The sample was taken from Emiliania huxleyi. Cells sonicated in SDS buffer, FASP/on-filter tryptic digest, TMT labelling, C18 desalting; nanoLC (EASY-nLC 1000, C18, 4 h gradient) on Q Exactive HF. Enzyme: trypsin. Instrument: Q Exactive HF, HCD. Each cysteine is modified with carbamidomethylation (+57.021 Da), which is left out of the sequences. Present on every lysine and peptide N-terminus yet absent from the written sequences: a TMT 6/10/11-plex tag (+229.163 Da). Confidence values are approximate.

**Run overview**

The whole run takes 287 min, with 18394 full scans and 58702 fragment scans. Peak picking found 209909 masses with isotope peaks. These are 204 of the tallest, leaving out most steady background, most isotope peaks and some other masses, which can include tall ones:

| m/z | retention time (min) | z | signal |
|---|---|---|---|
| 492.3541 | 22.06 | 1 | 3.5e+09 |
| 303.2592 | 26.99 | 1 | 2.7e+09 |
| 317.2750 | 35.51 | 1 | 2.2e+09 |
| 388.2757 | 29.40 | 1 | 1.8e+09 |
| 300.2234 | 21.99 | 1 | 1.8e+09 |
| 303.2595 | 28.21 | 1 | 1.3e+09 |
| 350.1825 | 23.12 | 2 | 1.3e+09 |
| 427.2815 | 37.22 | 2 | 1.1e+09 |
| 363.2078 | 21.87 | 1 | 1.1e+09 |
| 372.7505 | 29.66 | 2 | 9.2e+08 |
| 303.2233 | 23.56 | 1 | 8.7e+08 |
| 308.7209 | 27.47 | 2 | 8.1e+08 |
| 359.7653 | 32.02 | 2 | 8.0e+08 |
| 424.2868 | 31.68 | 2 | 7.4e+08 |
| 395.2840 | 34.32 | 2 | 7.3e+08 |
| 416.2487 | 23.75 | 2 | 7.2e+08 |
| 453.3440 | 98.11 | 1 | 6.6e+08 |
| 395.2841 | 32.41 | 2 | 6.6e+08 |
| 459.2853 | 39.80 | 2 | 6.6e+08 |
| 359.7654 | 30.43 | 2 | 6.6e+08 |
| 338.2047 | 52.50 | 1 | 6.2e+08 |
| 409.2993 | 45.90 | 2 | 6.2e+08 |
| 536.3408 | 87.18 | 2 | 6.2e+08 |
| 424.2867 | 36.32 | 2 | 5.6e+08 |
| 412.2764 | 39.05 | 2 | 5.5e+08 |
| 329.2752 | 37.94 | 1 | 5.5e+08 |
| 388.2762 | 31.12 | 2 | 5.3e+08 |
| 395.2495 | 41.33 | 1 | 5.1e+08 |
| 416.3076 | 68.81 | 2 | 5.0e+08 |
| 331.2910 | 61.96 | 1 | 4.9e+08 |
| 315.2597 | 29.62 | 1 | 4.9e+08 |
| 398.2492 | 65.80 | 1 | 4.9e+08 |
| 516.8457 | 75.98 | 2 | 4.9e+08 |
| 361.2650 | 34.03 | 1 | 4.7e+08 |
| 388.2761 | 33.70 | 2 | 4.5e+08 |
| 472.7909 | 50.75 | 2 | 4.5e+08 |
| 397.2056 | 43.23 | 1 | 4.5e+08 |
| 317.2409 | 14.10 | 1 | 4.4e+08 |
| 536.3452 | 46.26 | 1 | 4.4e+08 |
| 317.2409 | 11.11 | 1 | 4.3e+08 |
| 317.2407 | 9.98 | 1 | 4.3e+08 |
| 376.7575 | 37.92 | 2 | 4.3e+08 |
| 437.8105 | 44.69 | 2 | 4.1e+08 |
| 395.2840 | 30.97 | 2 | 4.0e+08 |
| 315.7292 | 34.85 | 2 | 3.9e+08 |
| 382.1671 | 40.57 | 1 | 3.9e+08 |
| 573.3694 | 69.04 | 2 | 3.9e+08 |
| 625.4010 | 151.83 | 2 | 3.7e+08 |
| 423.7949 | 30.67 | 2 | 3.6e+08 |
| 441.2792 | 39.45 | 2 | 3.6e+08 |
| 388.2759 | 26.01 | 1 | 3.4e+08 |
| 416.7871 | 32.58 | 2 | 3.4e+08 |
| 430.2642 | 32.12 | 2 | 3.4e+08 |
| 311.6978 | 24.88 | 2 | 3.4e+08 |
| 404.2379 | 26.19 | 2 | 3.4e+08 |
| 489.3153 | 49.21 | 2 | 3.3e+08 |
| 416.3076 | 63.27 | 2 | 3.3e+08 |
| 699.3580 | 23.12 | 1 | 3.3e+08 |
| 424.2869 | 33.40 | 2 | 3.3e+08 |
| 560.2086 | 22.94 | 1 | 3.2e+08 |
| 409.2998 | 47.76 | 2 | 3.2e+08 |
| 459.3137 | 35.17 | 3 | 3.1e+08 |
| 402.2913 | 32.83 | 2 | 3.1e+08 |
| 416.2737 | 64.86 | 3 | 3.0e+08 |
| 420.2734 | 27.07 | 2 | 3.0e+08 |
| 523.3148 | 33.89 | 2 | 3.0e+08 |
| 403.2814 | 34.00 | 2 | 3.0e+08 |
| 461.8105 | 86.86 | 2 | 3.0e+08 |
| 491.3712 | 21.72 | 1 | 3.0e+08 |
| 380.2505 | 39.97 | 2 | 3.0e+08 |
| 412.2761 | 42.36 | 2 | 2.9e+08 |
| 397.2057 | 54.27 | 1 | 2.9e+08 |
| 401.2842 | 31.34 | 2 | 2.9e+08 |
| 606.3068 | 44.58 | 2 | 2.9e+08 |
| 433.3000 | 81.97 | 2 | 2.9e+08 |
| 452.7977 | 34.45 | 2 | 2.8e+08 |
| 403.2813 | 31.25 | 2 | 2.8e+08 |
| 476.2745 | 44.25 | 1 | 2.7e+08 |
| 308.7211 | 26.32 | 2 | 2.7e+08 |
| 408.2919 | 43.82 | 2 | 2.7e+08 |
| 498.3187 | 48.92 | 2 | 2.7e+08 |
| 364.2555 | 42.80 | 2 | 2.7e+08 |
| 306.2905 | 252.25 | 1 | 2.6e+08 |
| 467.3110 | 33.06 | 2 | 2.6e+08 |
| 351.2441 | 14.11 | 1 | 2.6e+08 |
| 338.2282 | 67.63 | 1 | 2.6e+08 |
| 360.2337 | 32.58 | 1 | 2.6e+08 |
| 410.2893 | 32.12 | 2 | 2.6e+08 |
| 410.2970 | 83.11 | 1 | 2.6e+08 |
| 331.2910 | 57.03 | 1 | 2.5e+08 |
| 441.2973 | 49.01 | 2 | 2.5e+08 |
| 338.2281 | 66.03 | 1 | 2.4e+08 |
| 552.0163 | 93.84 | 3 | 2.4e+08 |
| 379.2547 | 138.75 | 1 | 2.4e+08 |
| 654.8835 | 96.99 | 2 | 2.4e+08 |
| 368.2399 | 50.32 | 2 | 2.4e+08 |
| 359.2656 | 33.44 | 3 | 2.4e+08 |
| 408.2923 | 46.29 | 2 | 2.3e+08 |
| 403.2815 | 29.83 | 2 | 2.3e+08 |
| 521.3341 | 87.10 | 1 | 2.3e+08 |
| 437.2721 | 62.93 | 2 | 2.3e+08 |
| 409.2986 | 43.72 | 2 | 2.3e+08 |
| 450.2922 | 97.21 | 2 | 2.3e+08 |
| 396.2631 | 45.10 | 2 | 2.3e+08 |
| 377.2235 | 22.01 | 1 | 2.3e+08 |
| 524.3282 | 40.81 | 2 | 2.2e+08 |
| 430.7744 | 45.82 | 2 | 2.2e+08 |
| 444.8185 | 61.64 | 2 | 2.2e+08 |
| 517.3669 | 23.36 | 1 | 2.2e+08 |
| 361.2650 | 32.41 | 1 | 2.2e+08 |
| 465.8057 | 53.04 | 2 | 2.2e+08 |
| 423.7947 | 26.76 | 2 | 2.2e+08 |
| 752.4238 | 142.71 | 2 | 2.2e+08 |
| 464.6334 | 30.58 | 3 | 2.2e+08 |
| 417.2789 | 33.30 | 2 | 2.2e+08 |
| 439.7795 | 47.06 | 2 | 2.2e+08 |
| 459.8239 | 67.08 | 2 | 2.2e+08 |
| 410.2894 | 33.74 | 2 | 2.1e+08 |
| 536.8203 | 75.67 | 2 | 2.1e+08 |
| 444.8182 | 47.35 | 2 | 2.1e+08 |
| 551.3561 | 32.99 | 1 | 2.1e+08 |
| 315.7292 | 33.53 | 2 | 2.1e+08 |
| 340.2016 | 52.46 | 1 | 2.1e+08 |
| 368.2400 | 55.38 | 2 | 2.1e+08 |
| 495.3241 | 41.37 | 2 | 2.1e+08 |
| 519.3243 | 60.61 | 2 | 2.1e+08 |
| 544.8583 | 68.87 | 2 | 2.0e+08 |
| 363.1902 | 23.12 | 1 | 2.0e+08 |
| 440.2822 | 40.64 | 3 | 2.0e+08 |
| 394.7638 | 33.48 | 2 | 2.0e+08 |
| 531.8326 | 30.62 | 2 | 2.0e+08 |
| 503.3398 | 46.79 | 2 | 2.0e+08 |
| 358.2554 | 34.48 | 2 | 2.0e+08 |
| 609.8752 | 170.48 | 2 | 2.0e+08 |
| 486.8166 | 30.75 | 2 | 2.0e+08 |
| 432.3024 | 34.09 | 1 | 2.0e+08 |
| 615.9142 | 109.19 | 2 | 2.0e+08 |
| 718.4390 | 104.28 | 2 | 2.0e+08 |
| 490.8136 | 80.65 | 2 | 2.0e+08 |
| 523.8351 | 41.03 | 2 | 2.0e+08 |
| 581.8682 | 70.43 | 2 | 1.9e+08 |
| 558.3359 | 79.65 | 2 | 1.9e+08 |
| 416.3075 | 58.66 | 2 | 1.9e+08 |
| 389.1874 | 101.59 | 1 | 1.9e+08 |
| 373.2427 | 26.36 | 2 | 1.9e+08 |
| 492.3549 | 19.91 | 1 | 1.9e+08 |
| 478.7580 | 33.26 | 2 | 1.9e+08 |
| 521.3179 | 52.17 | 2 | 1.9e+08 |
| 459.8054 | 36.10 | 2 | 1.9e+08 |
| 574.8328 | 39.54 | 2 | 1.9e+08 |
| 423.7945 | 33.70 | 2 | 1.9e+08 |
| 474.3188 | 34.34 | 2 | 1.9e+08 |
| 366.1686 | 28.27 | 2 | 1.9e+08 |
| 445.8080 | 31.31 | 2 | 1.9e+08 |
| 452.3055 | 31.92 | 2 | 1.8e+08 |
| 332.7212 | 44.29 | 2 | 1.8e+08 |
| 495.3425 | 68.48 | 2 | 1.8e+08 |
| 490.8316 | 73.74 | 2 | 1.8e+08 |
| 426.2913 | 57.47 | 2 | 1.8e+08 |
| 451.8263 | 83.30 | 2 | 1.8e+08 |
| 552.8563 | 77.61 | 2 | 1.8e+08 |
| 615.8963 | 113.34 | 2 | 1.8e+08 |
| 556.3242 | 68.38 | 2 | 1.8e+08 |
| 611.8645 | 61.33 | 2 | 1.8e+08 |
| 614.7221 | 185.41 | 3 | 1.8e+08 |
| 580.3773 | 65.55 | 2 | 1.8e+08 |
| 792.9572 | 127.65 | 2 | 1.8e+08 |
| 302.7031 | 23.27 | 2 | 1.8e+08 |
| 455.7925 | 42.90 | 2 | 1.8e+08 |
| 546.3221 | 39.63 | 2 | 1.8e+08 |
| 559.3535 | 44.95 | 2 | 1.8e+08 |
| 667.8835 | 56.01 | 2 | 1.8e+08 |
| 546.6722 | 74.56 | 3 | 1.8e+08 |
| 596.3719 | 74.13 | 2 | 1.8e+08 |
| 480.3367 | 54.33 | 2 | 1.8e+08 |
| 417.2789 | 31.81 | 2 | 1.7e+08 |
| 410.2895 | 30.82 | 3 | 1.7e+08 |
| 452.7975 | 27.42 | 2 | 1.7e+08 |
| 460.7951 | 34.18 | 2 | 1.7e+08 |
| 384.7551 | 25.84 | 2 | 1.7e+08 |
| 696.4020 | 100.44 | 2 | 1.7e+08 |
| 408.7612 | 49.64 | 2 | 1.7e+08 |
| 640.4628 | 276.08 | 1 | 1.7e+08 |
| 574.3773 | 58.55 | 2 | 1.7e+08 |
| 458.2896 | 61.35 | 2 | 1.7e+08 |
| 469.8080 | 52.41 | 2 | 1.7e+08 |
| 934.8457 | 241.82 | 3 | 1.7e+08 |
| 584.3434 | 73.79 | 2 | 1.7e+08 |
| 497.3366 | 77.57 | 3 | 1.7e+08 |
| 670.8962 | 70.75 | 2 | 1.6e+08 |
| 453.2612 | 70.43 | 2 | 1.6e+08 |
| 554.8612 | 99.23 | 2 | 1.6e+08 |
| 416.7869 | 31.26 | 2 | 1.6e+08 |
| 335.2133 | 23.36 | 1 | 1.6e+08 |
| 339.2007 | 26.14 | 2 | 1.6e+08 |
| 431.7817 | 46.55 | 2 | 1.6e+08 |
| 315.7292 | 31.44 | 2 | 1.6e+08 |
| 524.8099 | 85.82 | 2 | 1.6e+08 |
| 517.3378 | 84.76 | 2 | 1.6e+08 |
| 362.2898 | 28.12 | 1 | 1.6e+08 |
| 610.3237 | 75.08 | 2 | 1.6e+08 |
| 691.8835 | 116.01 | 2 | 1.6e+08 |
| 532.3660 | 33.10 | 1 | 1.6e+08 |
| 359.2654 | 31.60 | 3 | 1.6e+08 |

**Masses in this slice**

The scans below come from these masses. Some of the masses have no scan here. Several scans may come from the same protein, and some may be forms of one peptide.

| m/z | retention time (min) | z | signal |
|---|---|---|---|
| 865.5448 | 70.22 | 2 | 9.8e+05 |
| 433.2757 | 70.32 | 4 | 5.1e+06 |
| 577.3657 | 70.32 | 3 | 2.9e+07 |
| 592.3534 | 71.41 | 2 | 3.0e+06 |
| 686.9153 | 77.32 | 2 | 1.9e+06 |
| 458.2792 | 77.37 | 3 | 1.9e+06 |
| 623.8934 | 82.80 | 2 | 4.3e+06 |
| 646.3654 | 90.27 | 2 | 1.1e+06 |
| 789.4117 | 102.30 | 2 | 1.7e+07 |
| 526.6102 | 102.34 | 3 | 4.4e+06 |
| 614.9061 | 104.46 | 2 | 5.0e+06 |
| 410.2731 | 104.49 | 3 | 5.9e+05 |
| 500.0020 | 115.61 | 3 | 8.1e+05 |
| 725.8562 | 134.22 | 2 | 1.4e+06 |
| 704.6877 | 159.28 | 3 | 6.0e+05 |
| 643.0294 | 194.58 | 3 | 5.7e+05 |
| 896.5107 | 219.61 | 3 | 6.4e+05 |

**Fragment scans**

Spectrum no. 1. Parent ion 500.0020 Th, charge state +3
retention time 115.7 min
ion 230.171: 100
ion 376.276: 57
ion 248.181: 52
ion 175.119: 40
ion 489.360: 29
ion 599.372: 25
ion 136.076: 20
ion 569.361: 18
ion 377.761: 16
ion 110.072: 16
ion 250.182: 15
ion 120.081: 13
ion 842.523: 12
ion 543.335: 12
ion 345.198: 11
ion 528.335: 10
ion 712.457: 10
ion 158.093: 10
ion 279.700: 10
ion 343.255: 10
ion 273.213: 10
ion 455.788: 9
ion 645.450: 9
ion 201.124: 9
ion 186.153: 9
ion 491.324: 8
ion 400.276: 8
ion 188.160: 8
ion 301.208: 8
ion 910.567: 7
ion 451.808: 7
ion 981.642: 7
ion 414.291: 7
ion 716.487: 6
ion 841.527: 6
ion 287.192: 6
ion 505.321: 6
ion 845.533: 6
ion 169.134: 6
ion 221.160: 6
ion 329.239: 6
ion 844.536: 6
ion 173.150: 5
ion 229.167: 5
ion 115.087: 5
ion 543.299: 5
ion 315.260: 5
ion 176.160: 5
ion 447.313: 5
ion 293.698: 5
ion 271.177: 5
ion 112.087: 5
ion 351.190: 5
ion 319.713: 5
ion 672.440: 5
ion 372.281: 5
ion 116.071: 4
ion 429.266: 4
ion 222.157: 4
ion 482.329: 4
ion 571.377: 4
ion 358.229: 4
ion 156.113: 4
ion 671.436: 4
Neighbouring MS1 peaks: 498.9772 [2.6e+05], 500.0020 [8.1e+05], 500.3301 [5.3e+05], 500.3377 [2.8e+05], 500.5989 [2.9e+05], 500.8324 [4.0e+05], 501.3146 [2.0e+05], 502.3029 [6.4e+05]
Proposed sequence: LRSPVAGVLK
Confidence: confident
Source protein: ATP-grasp domain-containing protein (EMIHUDRAFT_225047, R1FFF7)
Peak identities: 112.09 imm(R-NH3), 230.17 whole tag, 250.18 b2^2+, 293.70 b3^2+, 315.26 a1, 343.26 b1, 376.28 y1, 455.79 b7^2+, 482.33 b2-NH3, 489.36 y2, 505.32 b8^2+, 569.36 b3-NH3, 645.45 y4, 716.49 y5, 910.57 b7

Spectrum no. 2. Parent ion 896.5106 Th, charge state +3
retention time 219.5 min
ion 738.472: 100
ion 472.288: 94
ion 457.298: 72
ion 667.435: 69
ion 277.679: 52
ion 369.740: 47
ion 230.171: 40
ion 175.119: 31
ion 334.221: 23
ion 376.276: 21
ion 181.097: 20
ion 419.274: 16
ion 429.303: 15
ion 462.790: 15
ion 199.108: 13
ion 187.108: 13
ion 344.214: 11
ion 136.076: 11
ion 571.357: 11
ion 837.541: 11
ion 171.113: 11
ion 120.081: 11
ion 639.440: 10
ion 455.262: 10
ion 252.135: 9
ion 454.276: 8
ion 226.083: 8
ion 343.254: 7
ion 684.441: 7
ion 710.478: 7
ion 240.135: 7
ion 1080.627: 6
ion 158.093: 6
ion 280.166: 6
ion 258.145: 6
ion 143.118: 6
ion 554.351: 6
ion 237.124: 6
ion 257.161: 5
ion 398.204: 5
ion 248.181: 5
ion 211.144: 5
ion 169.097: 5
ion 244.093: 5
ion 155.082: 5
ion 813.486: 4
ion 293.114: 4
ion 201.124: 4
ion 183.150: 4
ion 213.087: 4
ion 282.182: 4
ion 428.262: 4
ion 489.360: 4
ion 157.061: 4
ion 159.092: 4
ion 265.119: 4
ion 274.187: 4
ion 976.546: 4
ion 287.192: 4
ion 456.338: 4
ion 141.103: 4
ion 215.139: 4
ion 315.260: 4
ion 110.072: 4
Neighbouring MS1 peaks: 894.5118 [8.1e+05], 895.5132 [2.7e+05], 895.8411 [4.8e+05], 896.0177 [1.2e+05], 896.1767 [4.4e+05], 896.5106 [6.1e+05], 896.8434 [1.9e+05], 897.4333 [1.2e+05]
Proposed sequence: GGLPLAVSSSLPTAQTYELVPTVR isolated at M+2
Confidence: confident
Source protein: ATP-grasp domain-containing protein (EMIHUDRAFT_225047, R1FFF7)
Peak identities: 136.08 imm(Y), 143.12 int GL-CO, 158.09 y1-NH3, 169.10 int VS-H2O, 171.11 int GL, 175.12 y1, 181.10 int PT-H2O, 183.15 int LP-CO, 187.11 int VS, 199.11 int PT, 201.12 int SL, 211.14 int LP, 230.17 whole tag, 237.12 int TY-CO, 240.14 int AVS-H2O, 257.16 y2-NH3, 258.15 int AVS, 265.12 int TY, 274.19 y2, 282.18 int PLA, 287.19 b1, 293.11 int YE, 344.21 b2, 398.20 int PTAQ, 429.30 a3, 454.28 y4-H2O, 455.26 y4-NH3, 457.30 b3, 472.29 y4, 554.35 b4, 571.36 y5, 639.44 a5, 667.44 b5, 684.44 y6, 710.48 a6, 738.47 b6, 813.49 y7, 837.54 b7, 976.55 y8, 1080.63 b10-H2O

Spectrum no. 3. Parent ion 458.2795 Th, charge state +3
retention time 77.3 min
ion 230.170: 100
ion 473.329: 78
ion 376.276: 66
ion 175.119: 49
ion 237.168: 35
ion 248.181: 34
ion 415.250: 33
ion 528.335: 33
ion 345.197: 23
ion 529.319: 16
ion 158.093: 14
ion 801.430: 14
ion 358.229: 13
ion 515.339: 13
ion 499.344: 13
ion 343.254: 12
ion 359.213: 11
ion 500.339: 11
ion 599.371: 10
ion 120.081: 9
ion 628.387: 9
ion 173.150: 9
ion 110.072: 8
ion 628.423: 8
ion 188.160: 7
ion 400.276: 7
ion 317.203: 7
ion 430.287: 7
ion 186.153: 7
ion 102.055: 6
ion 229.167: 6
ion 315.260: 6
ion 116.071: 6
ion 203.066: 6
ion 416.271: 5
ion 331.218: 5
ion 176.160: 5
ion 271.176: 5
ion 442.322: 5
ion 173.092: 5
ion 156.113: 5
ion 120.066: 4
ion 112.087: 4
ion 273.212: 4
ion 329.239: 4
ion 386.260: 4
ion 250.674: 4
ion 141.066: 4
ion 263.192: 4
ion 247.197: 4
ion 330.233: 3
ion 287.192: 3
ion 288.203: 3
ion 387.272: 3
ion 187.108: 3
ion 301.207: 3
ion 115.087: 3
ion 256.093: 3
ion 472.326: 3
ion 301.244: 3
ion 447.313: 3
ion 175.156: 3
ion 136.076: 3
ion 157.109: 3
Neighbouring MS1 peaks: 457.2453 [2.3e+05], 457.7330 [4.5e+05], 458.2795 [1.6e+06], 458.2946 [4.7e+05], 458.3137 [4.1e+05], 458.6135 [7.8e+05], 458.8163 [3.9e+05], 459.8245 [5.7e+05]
Proposed sequence: QGLASDVPK
Confidence: confident
Source protein: J domain-containing protein (EMIHUDRAFT_252473, R1DM18)
Peak identities: 230.17 whole tag, 237.17 y2^2+, 330.23 a1, 358.23 b1, 376.28 y1, 415.25 b2, 473.33 y2, 500.34 a3, 528.34 b3, 599.37 b4, 801.43 b6

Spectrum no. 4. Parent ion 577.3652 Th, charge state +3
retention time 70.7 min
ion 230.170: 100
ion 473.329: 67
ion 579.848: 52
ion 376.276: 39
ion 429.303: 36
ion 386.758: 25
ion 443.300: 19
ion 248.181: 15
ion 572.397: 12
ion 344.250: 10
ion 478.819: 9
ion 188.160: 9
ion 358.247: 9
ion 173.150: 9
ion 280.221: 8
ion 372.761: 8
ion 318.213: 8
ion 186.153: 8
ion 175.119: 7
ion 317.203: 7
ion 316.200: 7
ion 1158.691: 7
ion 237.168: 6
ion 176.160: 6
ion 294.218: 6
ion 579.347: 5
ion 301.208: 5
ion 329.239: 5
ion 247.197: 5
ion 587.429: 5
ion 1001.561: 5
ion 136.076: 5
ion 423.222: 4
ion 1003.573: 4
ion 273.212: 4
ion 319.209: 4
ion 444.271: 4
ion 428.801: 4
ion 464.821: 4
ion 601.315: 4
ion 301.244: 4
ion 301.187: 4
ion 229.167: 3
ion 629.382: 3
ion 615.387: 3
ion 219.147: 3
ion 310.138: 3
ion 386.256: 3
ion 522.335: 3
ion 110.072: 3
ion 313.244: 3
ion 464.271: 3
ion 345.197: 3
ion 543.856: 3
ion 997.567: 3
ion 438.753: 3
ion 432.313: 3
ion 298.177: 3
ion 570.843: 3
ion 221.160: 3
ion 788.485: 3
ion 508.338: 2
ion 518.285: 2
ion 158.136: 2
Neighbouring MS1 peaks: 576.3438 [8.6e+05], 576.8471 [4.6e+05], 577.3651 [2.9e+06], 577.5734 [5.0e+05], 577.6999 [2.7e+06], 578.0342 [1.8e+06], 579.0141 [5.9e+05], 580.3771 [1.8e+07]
Compared with scan 3, this peptide measures about 357.26 Da heavier. Recurring here: scan 3's y1, y2 and y2^2+. Moved by the same mass: scan 3's b6 to 1158.69 (b7 here).
Proposed sequence: KQGLASDVPK
Confidence: confident
Source protein: J domain-containing protein (EMIHUDRAFT_252473, R1DM18)
Peak identities: 230.17 whole tag, 237.17 y2^2+, 294.22 b1^2+, 358.25 b2^2+, 376.28 y1, 386.76 b3^2+, 443.30 b4^2+, 473.33 y2, 478.82 b5^2+, 522.34 b6^2+, 570.84 b7-H2O^2+, 572.40 y3, 579.85 b7^2+, 587.43 b1, 629.38 b8^2+, 1158.69 b7

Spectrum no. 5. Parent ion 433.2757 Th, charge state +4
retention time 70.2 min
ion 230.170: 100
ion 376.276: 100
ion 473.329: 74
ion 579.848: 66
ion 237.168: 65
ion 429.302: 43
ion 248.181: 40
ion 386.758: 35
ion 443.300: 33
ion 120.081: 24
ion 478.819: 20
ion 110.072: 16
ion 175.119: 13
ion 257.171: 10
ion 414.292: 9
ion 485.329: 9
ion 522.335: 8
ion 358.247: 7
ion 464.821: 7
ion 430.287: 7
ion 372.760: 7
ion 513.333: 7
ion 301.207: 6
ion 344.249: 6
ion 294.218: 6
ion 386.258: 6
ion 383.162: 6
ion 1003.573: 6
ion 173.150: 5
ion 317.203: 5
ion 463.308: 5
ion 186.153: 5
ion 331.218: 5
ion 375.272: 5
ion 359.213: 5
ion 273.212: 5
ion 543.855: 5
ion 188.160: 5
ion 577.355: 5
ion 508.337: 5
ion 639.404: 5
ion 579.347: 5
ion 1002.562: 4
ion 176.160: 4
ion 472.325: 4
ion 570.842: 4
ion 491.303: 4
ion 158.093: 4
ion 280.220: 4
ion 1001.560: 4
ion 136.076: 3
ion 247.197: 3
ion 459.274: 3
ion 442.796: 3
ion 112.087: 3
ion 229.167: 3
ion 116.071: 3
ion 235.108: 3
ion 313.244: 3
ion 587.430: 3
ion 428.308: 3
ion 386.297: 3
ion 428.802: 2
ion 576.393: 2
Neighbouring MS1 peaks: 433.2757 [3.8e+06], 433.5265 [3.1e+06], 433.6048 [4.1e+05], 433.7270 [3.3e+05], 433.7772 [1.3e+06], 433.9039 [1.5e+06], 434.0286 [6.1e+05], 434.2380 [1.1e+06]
The same neutral mass as scan 4, in a different charge state and at about the same time. Recurring here: scan 4's b3^2+, b4^2+, b5^2+, b6^2+, b7^2+, y1, y2 and y2^2+.
Proposed sequence: KQGLASDVPK
Confidence: confident
Source protein: J domain-containing protein (EMIHUDRAFT_252473, R1DM18)
Peak identities: 230.17 whole tag, 237.17 y2^2+, 294.22 b1^2+, 358.25 b2^2+, 376.28 y1, 386.76 b3^2+, 443.30 b4^2+, 473.33 y2, 478.82 b5^2+, 513.33 b6-H2O^2+, 522.34 b6^2+, 570.84 b7-H2O^2+, 579.85 b7^2+, 587.43 b1

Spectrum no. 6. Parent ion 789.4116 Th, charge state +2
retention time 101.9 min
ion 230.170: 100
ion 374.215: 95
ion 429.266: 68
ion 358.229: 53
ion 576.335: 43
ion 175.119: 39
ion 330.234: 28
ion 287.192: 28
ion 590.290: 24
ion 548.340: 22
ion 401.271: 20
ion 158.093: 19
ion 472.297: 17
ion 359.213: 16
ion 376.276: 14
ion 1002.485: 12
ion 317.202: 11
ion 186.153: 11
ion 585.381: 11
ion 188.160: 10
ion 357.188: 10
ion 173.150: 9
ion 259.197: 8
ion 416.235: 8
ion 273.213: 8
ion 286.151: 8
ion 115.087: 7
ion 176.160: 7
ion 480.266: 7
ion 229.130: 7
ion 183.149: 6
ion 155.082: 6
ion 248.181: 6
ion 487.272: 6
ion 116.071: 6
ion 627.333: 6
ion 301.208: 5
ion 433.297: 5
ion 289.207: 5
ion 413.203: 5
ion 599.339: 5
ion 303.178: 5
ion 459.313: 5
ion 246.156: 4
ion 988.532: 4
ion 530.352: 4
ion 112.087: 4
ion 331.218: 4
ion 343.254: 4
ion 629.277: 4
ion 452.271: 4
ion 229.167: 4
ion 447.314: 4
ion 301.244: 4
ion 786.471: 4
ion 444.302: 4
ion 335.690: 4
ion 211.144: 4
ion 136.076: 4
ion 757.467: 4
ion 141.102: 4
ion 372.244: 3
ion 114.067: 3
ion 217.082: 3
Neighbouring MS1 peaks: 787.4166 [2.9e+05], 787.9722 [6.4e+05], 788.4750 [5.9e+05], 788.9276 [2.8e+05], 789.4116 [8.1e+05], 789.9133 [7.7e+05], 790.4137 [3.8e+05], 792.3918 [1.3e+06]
Proposed sequence: GAAFPLSDTDAGAR
Confidence: confident
Source protein: J domain-containing protein (EMIHUDRAFT_252473, R1DM18)
Peak identities: 112.09 imm(R-NH3), 158.09 y1-NH3, 175.12 y1, 183.15 int PL-CO, 211.14 int PL, 217.08 int DT, 229.13 y2-NH3, 230.17 whole tag, 246.16 y2, 259.20 a1, 286.15 y3-NH3, 287.19 b1, 303.18 y3, 330.23 a2, 357.19 y4-NH3, 358.23 b2, 374.22 y4, 401.27 a3, 413.20 int PLSD, 429.27 b3, 548.34 a4, 576.34 b4, 590.29 y6, 629.28 int PLSDTD, 786.47 b6, 988.53 b8, 1002.49 y10

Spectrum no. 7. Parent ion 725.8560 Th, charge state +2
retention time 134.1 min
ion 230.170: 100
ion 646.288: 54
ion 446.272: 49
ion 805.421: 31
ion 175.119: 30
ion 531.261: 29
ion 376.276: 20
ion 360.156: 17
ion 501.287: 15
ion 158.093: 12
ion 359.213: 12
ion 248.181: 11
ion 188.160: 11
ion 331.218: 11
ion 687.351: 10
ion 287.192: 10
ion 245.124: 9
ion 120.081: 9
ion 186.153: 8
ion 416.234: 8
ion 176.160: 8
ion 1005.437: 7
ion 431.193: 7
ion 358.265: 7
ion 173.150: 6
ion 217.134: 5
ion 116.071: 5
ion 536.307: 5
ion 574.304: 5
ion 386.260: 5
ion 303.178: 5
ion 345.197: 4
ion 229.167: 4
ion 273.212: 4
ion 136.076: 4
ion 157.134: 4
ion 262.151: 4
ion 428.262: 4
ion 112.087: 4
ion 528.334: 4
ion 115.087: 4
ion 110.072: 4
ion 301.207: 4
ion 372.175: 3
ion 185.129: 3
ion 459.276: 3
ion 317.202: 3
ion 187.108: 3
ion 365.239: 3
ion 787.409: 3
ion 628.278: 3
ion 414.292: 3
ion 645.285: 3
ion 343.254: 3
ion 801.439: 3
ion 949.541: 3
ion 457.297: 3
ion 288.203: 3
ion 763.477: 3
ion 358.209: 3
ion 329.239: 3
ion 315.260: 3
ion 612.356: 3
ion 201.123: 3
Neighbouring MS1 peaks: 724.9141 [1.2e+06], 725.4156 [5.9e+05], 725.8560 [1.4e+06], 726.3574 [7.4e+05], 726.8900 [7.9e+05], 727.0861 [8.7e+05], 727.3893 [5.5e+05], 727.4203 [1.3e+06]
Proposed sequence: EGDDPFDALSR
Confidence: confident
Source protein: DUF1995 domain-containing protein (EHUX00137_LOCUS32107, A0A7S3T4H0)
Peak identities: 112.09 imm(R-NH3), 120.08 imm(F), 157.13 int AL-CO, 158.09 y1-NH3, 175.12 y1, 185.13 int AL, 201.12 int LS, 230.17 whole tag, 245.12 y2-NH3, 262.15 y2, 331.22 a1, 358.21 y3-NH3, 359.21 b1, 360.16 int DPF, 416.23 b2, 428.26 y4-H2O, 431.19 int PFDA, 446.27 y4, 531.26 b3, 628.28 b4-H2O, 646.29 b4, 787.41 y7-H2O, 805.42 y7, 1005.44 b7

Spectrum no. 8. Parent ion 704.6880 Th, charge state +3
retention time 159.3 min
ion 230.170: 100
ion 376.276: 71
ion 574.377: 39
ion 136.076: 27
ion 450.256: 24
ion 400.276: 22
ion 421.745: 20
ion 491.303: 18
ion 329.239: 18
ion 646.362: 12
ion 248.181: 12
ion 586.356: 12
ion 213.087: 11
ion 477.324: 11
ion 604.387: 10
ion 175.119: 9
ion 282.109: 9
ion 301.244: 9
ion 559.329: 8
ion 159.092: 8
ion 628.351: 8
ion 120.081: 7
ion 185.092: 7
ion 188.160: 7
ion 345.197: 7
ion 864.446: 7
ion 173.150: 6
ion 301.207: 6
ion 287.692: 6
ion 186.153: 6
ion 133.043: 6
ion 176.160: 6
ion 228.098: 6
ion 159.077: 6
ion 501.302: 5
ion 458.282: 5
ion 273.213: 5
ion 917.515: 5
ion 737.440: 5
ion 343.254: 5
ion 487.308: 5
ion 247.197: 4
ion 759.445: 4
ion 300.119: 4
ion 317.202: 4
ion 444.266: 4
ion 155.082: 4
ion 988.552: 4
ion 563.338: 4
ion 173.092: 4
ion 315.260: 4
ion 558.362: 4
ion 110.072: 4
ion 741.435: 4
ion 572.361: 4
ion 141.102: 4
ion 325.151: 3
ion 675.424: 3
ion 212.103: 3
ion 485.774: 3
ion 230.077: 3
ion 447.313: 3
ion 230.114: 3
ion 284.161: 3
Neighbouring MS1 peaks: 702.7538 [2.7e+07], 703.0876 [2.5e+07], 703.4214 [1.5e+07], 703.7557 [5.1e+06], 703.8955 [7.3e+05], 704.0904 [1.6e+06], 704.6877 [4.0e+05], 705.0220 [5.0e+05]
Proposed sequence: VAWYDNCPDSALDK
Confidence: probable
Source protein: ATP-grasp domain-containing protein (EMIHUDRAFT_225047, R1FFF7)
Peak identities: 133.04 imm(C(cam)), 136.08 imm(Y), 159.09 imm(W), 230.17 whole tag, 282.11 int PDS-H2O, 300.12 int PDS, 301.24 a1, 329.24 b1, 376.28 y1, 400.28 b2, 491.30 y2, 558.36 a3, 586.36 b3, 604.39 y3, 675.42 y4, 864.45 b5

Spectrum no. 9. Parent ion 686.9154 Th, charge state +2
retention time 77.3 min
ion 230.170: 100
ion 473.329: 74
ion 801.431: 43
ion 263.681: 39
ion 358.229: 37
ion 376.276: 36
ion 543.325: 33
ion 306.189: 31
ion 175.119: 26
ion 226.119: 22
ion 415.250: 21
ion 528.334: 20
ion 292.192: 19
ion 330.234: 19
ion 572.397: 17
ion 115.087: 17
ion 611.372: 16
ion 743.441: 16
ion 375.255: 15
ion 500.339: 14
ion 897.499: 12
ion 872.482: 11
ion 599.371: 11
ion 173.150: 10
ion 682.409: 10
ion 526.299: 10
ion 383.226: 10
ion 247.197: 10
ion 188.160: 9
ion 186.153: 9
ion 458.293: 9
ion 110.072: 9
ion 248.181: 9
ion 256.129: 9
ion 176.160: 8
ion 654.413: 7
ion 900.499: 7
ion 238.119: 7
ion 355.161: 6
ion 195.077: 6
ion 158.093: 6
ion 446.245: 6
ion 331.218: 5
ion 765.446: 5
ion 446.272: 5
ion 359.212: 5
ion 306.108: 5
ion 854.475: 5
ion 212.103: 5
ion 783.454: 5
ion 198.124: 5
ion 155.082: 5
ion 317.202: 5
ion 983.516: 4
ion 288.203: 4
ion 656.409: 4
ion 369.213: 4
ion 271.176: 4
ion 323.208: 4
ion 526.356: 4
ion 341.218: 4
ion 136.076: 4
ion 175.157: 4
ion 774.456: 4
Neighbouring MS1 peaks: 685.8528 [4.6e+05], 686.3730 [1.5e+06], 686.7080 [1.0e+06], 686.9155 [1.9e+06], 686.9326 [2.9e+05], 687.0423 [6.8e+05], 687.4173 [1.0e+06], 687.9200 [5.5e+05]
Same neutral mass as scan 3, in a different charge state and at about the same time. Shared peaks include that scan's b1, b2, b3, b4, b6, y1 and y2.
Proposed sequence: QGLASDVPK
Confidence: confident
Source protein: J domain-containing protein (EMIHUDRAFT_252473, R1DM18)
Peak identities: 230.17 whole tag, 330.23 a1, 358.23 b1, 376.28 y1, 415.25 b2, 473.33 y2, 500.34 a3, 528.33 b3, 572.40 y3, 599.37 b4, 774.46 y5, 801.43 b6, 900.50 b7

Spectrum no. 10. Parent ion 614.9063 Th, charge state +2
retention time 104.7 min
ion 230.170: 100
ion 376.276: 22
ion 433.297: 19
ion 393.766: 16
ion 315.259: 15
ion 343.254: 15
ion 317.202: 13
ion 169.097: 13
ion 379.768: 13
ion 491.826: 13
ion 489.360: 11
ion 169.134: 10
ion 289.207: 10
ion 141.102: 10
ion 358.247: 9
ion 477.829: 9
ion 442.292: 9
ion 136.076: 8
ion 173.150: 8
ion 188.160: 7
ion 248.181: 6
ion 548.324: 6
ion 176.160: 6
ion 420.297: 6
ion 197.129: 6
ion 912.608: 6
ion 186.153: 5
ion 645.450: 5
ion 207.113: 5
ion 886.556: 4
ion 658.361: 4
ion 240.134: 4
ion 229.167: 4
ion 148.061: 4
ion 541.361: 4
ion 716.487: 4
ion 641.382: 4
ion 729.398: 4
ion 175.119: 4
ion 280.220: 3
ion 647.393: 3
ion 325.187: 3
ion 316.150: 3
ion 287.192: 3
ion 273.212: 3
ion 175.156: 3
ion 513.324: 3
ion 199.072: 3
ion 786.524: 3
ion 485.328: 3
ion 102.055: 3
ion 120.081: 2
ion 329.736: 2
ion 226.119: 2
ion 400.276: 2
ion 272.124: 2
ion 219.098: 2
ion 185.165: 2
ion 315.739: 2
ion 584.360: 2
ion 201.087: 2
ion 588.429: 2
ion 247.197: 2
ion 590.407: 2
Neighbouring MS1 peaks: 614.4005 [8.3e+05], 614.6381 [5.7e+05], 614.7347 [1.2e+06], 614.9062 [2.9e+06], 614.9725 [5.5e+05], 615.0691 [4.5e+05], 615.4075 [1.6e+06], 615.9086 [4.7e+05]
Against scan 1, this peptide measures about 269.19 Da lighter. The peaks in common include scan 1's y1, y2, y4 and y5. Moved by the same mass: scan 1's b7 to 641.38 (b5 here).
Proposed sequence: SPVAGVLK
Confidence: confident
Source protein: ATP-grasp domain-containing protein (EMIHUDRAFT_225047, R1FFF7)
Peak identities: 230.17 whole tag, 289.21 a1, 317.20 b1, 376.28 y1, 485.33 a3, 489.36 y2, 513.32 b3, 584.36 b4, 588.43 y3, 641.38 b5, 645.45 y4, 716.49 y5, 912.61 y7

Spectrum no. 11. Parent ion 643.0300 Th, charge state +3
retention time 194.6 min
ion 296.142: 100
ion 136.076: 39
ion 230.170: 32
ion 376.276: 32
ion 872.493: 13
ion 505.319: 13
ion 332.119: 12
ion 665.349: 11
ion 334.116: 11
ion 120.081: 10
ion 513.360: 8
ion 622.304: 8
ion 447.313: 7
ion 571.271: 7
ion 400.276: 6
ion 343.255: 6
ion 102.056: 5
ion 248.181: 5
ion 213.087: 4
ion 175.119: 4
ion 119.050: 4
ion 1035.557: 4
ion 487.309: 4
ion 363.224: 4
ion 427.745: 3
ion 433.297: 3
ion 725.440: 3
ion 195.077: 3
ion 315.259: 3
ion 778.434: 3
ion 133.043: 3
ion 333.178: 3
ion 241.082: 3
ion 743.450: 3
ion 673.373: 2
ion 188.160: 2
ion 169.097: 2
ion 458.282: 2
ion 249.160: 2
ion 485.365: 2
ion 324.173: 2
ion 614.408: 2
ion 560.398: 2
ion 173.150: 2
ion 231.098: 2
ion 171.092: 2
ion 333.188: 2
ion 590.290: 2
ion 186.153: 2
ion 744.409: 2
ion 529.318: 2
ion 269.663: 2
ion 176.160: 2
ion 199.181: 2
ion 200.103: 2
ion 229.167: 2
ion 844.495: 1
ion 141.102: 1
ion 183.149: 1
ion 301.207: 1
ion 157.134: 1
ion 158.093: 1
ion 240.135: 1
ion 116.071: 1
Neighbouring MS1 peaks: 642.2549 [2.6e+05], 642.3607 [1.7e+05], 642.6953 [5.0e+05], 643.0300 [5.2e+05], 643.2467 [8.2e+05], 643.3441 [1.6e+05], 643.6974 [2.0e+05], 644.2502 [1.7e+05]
Proposed sequence: IGIETEYLLCEK isolated at M+1
Confidence: confident
Source protein: ATP-grasp domain-containing protein (EMIHUDRAFT_225047, R1FFF7)
Peak identities: 102.06 imm(E), 133.04 imm(C(cam)), 136.08 imm(Y), 230.17 whole tag, 315.26 a1, 324.17 y3-H2O^2+, 333.18 y3^2+, 343.26 b1, 376.28 y1, 400.28 b2, 485.37 a3, 487.31 y2-H2O, 505.32 y2, 513.36 b3, 665.35 y3, 725.44 b5-H2O, 743.45 b5, 778.43 y4, 844.50 a6, 872.49 b6, 1035.56 b7

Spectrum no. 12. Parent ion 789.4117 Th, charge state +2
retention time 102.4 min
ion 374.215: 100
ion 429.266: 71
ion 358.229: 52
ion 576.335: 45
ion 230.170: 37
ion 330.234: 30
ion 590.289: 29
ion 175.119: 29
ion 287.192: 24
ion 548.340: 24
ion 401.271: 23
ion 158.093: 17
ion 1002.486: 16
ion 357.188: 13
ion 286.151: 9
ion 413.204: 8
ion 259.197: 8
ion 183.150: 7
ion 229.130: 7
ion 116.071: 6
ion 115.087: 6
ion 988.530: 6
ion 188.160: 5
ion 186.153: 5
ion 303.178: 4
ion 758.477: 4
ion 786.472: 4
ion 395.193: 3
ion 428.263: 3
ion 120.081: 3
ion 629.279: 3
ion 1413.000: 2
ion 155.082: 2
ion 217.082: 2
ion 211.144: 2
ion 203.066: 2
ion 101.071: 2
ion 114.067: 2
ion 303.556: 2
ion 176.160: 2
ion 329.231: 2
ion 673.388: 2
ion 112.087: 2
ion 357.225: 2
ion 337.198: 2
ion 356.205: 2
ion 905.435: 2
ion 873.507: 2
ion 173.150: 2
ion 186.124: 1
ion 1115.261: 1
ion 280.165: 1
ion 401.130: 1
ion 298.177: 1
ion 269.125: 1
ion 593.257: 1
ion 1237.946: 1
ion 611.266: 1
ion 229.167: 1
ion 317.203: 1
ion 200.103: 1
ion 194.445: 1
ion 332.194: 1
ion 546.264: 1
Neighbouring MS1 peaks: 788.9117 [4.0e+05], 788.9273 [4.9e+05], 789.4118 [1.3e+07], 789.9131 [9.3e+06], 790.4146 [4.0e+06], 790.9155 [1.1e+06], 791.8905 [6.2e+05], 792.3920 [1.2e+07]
The same precursor as scan 6. The peaks in common include scan 6's b4, b6, b8, y1, y3, y4, y6 and y10.
Proposed sequence: GAAFPLSDTDAGAR
Confidence: confident
Source protein: J domain-containing protein (EMIHUDRAFT_252473, R1DM18)
Peak identities: 112.09 imm(R-NH3), 120.08 imm(F), 158.09 y1-NH3, 175.12 y1, 183.15 int PL-CO, 200.10 int AGA, 203.07 int SD, 211.14 int PL, 217.08 int DT, 229.13 y2-NH3, 230.17 whole tag, 259.20 a1, 280.17 int PLS-H2O, 286.15 y3-NH3, 287.19 b1, 298.18 int PLS, 303.18 y3, 330.23 a2, 356.21 y4-H2O, 357.19 y4-NH3, 358.23 b2, 374.22 y4, 401.27 a3, 413.20 int PLSD, 429.27 b3, 548.34 a4, 576.34 b4, 590.29 y6, 629.28 int PLSDTD, 673.39 b5, 758.48 a6, 786.47 b6, 873.51 b7, 905.44 y9, 988.53 b8, 1002.49 y10

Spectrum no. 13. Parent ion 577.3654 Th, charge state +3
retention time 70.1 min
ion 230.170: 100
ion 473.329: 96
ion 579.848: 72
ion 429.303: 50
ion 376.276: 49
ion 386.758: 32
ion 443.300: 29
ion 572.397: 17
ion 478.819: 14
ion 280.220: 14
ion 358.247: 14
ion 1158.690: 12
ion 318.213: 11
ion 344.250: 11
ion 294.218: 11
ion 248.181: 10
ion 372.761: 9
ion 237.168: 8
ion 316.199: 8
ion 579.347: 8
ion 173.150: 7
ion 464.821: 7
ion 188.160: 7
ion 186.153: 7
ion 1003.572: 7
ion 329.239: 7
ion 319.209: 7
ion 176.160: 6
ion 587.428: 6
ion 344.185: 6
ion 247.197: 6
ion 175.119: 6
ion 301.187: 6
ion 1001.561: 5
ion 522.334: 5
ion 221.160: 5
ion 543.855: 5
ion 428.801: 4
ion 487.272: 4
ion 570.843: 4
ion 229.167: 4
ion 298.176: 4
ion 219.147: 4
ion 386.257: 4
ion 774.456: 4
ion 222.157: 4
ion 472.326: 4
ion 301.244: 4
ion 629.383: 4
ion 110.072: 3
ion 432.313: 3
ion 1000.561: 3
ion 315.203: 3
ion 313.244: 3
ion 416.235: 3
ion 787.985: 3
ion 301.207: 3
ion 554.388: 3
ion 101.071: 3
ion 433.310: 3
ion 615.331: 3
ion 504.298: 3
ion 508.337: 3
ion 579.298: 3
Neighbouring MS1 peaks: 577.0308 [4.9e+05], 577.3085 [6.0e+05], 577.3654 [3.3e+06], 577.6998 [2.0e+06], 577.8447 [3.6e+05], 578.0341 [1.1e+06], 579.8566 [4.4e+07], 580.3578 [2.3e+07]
The same precursor as scan 4. The peaks in common include scan 4's b6^2+, b7, b7^2+, b8^2+, y1, y2, y2^2+ and y3.
Proposed sequence: KQGLASDVPK
Confidence: confident
Source protein: J domain-containing protein (EMIHUDRAFT_252473, R1DM18)
Peak identities: 101.07 imm(Q), 230.17 whole tag, 237.17 y2^2+, 294.22 b1^2+, 358.25 b2^2+, 376.28 y1, 386.76 b3^2+, 443.30 b4^2+, 473.33 y2, 478.82 b5^2+, 522.33 b6^2+, 554.39 y3-H2O, 570.84 b7-H2O^2+, 572.40 y3, 579.85 b7^2+, 587.43 b1, 629.38 b8^2+, 774.46 y5, 1158.69 b7

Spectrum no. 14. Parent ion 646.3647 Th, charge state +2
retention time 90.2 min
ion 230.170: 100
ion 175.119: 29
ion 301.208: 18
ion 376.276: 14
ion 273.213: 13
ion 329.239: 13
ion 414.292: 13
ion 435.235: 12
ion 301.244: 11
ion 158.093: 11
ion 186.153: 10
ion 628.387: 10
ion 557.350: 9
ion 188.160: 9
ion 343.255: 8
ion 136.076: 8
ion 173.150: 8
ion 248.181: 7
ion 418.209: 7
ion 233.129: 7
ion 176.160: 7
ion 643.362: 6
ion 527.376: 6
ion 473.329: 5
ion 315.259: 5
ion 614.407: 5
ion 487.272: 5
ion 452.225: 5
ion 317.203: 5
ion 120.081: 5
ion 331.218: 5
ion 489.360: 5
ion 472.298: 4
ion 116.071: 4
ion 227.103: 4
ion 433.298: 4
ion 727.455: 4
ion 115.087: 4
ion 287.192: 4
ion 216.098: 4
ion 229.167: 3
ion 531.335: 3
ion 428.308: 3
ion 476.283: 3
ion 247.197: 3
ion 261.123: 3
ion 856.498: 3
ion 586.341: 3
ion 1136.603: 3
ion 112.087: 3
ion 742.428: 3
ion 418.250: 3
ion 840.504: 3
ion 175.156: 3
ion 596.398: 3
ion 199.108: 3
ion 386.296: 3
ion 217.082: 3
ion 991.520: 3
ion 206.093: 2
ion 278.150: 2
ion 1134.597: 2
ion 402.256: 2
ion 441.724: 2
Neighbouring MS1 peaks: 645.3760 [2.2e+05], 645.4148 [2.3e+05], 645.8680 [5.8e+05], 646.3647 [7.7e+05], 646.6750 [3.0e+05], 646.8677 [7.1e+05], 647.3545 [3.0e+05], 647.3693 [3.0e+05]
Proposed sequence: ALLSPEYGGR
Confidence: probable
Source protein: Protein kinase domain-containing protein (EHUX00137_LOCUS20381, A0A7S3WF22)
Peak identities: 112.09 imm(R-NH3), 136.08 imm(Y), 158.09 y1-NH3, 175.12 y1, 230.17 whole tag, 273.21 a1, 301.21 b1, 386.30 a2, 414.29 b2, 452.23 y4, 527.38 b3, 596.40 b4-H2O, 614.41 b4, 840.50 b6, 991.52 y9

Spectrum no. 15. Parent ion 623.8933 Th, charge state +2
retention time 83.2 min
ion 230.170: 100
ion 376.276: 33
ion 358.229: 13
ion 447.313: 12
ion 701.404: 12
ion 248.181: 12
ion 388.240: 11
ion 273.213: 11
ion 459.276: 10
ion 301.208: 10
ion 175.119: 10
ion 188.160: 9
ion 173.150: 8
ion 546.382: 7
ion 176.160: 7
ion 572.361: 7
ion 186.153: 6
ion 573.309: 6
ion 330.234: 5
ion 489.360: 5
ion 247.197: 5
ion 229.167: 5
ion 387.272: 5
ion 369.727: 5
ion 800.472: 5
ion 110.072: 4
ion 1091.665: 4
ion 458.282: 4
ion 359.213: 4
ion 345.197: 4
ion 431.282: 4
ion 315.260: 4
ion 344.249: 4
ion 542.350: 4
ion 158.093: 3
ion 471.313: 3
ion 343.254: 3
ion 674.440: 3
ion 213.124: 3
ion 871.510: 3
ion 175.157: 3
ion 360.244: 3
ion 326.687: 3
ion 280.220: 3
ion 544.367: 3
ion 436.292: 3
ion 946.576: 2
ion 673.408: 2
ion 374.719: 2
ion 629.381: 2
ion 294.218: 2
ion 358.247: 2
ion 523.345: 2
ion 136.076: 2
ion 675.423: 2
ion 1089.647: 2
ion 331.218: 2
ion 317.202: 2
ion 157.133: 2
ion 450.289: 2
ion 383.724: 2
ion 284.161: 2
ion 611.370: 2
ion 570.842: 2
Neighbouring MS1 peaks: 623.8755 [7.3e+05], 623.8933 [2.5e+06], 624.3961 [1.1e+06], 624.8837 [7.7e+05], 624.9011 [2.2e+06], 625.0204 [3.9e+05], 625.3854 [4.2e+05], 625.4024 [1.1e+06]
Proposed sequence: ASALEVAK
Confidence: probable
Source protein: ATP-grasp domain-containing protein (EMIHUDRAFT_225047, R1FFF7)
Peak identities: 230.17 whole tag, 273.21 a1, 301.21 b1, 360.24 a2, 376.28 y1, 388.24 b2, 431.28 a3, 447.31 y2, 459.28 b3, 544.37 a4, 546.38 y3, 572.36 b4, 673.41 a5, 675.42 y4, 701.40 b5, 800.47 b6, 871.51 b7, 946.58 y7

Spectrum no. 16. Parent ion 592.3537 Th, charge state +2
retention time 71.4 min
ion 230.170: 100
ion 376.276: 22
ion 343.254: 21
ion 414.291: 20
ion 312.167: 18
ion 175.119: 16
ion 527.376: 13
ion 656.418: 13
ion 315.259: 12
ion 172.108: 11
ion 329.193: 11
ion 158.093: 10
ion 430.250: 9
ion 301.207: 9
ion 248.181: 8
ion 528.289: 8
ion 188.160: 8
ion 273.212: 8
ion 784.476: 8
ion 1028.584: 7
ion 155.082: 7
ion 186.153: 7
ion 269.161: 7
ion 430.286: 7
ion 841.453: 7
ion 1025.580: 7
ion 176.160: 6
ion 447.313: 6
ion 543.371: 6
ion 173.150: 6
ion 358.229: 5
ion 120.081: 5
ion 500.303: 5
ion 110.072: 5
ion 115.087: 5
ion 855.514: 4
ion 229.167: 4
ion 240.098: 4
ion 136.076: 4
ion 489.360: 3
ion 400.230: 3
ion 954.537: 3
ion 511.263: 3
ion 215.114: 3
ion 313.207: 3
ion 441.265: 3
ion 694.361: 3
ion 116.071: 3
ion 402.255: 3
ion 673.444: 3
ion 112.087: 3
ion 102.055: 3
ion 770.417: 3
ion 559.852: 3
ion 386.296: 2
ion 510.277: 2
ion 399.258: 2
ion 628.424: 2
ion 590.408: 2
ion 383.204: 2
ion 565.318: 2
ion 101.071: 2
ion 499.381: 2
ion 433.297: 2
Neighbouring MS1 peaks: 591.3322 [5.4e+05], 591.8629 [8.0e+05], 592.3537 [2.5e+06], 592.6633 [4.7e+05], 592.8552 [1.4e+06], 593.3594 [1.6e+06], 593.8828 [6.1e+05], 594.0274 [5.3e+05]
Proposed sequence: LALEQAPGR
Confidence: confident
Source protein: Tetratricopeptide SHNi-TPR domain-containing protein (EMIHUDRAFT_456009, R1DB09)
Peak identities: 101.07 imm(Q), 102.06 imm(E), 112.09 imm(R-NH3), 158.09 y1-NH3, 175.12 y1, 215.11 y2-NH3, 230.17 whole tag, 312.17 y3-NH3, 315.26 a1, 329.19 y3, 343.25 b1, 383.20 y4-NH3, 386.30 a2, 400.23 y4, 414.29 b2, 499.38 a3, 511.26 y5-NH3, 527.38 b3, 528.29 y5, 628.42 a4, 656.42 b4, 770.42 y7, 784.48 b5, 841.45 y8, 855.51 b6

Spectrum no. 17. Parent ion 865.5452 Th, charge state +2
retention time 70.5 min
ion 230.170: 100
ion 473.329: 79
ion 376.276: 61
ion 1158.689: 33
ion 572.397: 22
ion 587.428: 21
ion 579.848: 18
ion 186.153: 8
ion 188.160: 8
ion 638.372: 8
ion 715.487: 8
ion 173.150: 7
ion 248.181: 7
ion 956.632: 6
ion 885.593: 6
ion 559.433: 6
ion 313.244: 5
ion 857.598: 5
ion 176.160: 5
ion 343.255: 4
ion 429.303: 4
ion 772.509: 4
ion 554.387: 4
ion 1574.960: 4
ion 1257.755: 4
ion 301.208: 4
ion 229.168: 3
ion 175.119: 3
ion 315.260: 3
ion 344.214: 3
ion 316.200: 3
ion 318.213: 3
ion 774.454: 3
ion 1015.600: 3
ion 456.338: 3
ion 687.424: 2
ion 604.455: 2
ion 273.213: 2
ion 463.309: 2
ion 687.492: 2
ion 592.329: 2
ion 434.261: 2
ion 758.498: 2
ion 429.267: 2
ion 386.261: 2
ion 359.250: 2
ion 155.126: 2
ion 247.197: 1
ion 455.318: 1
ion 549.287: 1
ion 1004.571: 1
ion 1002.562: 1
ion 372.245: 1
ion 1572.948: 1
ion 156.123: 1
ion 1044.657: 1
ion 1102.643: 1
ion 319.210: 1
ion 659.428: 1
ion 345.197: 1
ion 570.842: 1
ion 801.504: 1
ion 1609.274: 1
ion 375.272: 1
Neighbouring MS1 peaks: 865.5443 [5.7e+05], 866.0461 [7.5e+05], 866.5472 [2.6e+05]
Same neutral mass as scan 13, in a different charge state and at about the same time. The peaks in common include that scan's b1, b7, b7^2+, y1, y2, y3 and y5.
Proposed sequence: KQGLASDVPK
Confidence: confident
Source protein: J domain-containing protein (EMIHUDRAFT_252473, R1DM18)
Peak identities: 230.17 whole tag, 359.25 y1-NH3, 376.28 y1, 455.32 y2-H2O, 473.33 y2, 554.39 y3-H2O, 559.43 a1, 570.84 b7-H2O^2+, 572.40 y3, 579.85 b7^2+, 587.43 b1, 687.42 y4, 687.49 a2, 715.49 b2, 772.51 b3, 774.45 y5, 857.60 a4, 885.59 b4, 956.63 b5, 1015.60 y8, 1158.69 b7, 1257.76 b8

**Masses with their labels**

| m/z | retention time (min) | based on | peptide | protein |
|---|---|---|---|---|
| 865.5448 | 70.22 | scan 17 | KQGLASDVPK | J domain-containing protein (R1DM18) |
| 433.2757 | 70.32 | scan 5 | KQGLASDVPK | J domain-containing protein (R1DM18) |
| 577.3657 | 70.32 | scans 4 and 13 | KQGLASDVPK | J domain-containing protein (R1DM18) |
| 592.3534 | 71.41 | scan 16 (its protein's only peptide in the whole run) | LALEQAPGR | Tetratricopeptide SHNi-TPR domain-containing protein (R1DB09) (rests on one peptide) |
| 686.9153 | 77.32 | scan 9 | QGLASDVPK | J domain-containing protein (R1DM18) |
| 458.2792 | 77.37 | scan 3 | QGLASDVPK | J domain-containing protein (R1DM18) |
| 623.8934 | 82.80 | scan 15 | ASALEVAK | ATP-grasp domain-containing protein (R1FFF7) |
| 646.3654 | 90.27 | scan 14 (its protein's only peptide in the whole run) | ALLSPEYGGR | Protein kinase domain-containing protein (A0A7S3WF22) (rests on one peptide) |
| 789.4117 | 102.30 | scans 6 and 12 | GAAFPLSDTDAGAR | J domain-containing protein (R1DM18) |
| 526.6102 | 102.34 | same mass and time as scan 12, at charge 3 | GAAFPLSDTDAGAR | J domain-containing protein (R1DM18) |
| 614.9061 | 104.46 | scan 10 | SPVAGVLK | ATP-grasp domain-containing protein (R1FFF7) |
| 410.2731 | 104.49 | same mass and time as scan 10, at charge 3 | SPVAGVLK | ATP-grasp domain-containing protein (R1FFF7) |
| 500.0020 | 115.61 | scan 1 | LRSPVAGVLK | ATP-grasp domain-containing protein (R1FFF7) |
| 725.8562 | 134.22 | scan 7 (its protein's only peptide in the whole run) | EGDDPFDALSR | DUF1995 domain-containing protein (A0A7S3T4H0) (rests on one peptide) |
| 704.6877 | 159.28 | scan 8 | VAWYDNCPDSALDK | ATP-grasp domain-containing protein (R1FFF7) |
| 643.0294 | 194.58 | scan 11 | IGIETEYLLCEK isolated at M+1 | ATP-grasp domain-containing protein (R1FFF7) |
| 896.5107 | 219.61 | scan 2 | GGLPLAVSSSLPTAQTYELVPTVR isolated at M+2 | ATP-grasp domain-containing protein (R1FFF7) |

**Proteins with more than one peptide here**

- Scans 1, 2, 8, 10, 11 and 15: 6 peptides of ATP-grasp domain-containing protein (EMIHUDRAFT_225047, R1FFF7). These scans cover residues 33-46, 54-89, 91-98 and 382-391 of its 462 residues.
- Scans 3, 4, 5, 6, 9, 12, 13 and 17: 3 peptides of J domain-containing protein (EMIHUDRAFT_252473, R1DM18). These scans cover residues 236-245 and 260-273 of its 281 residues.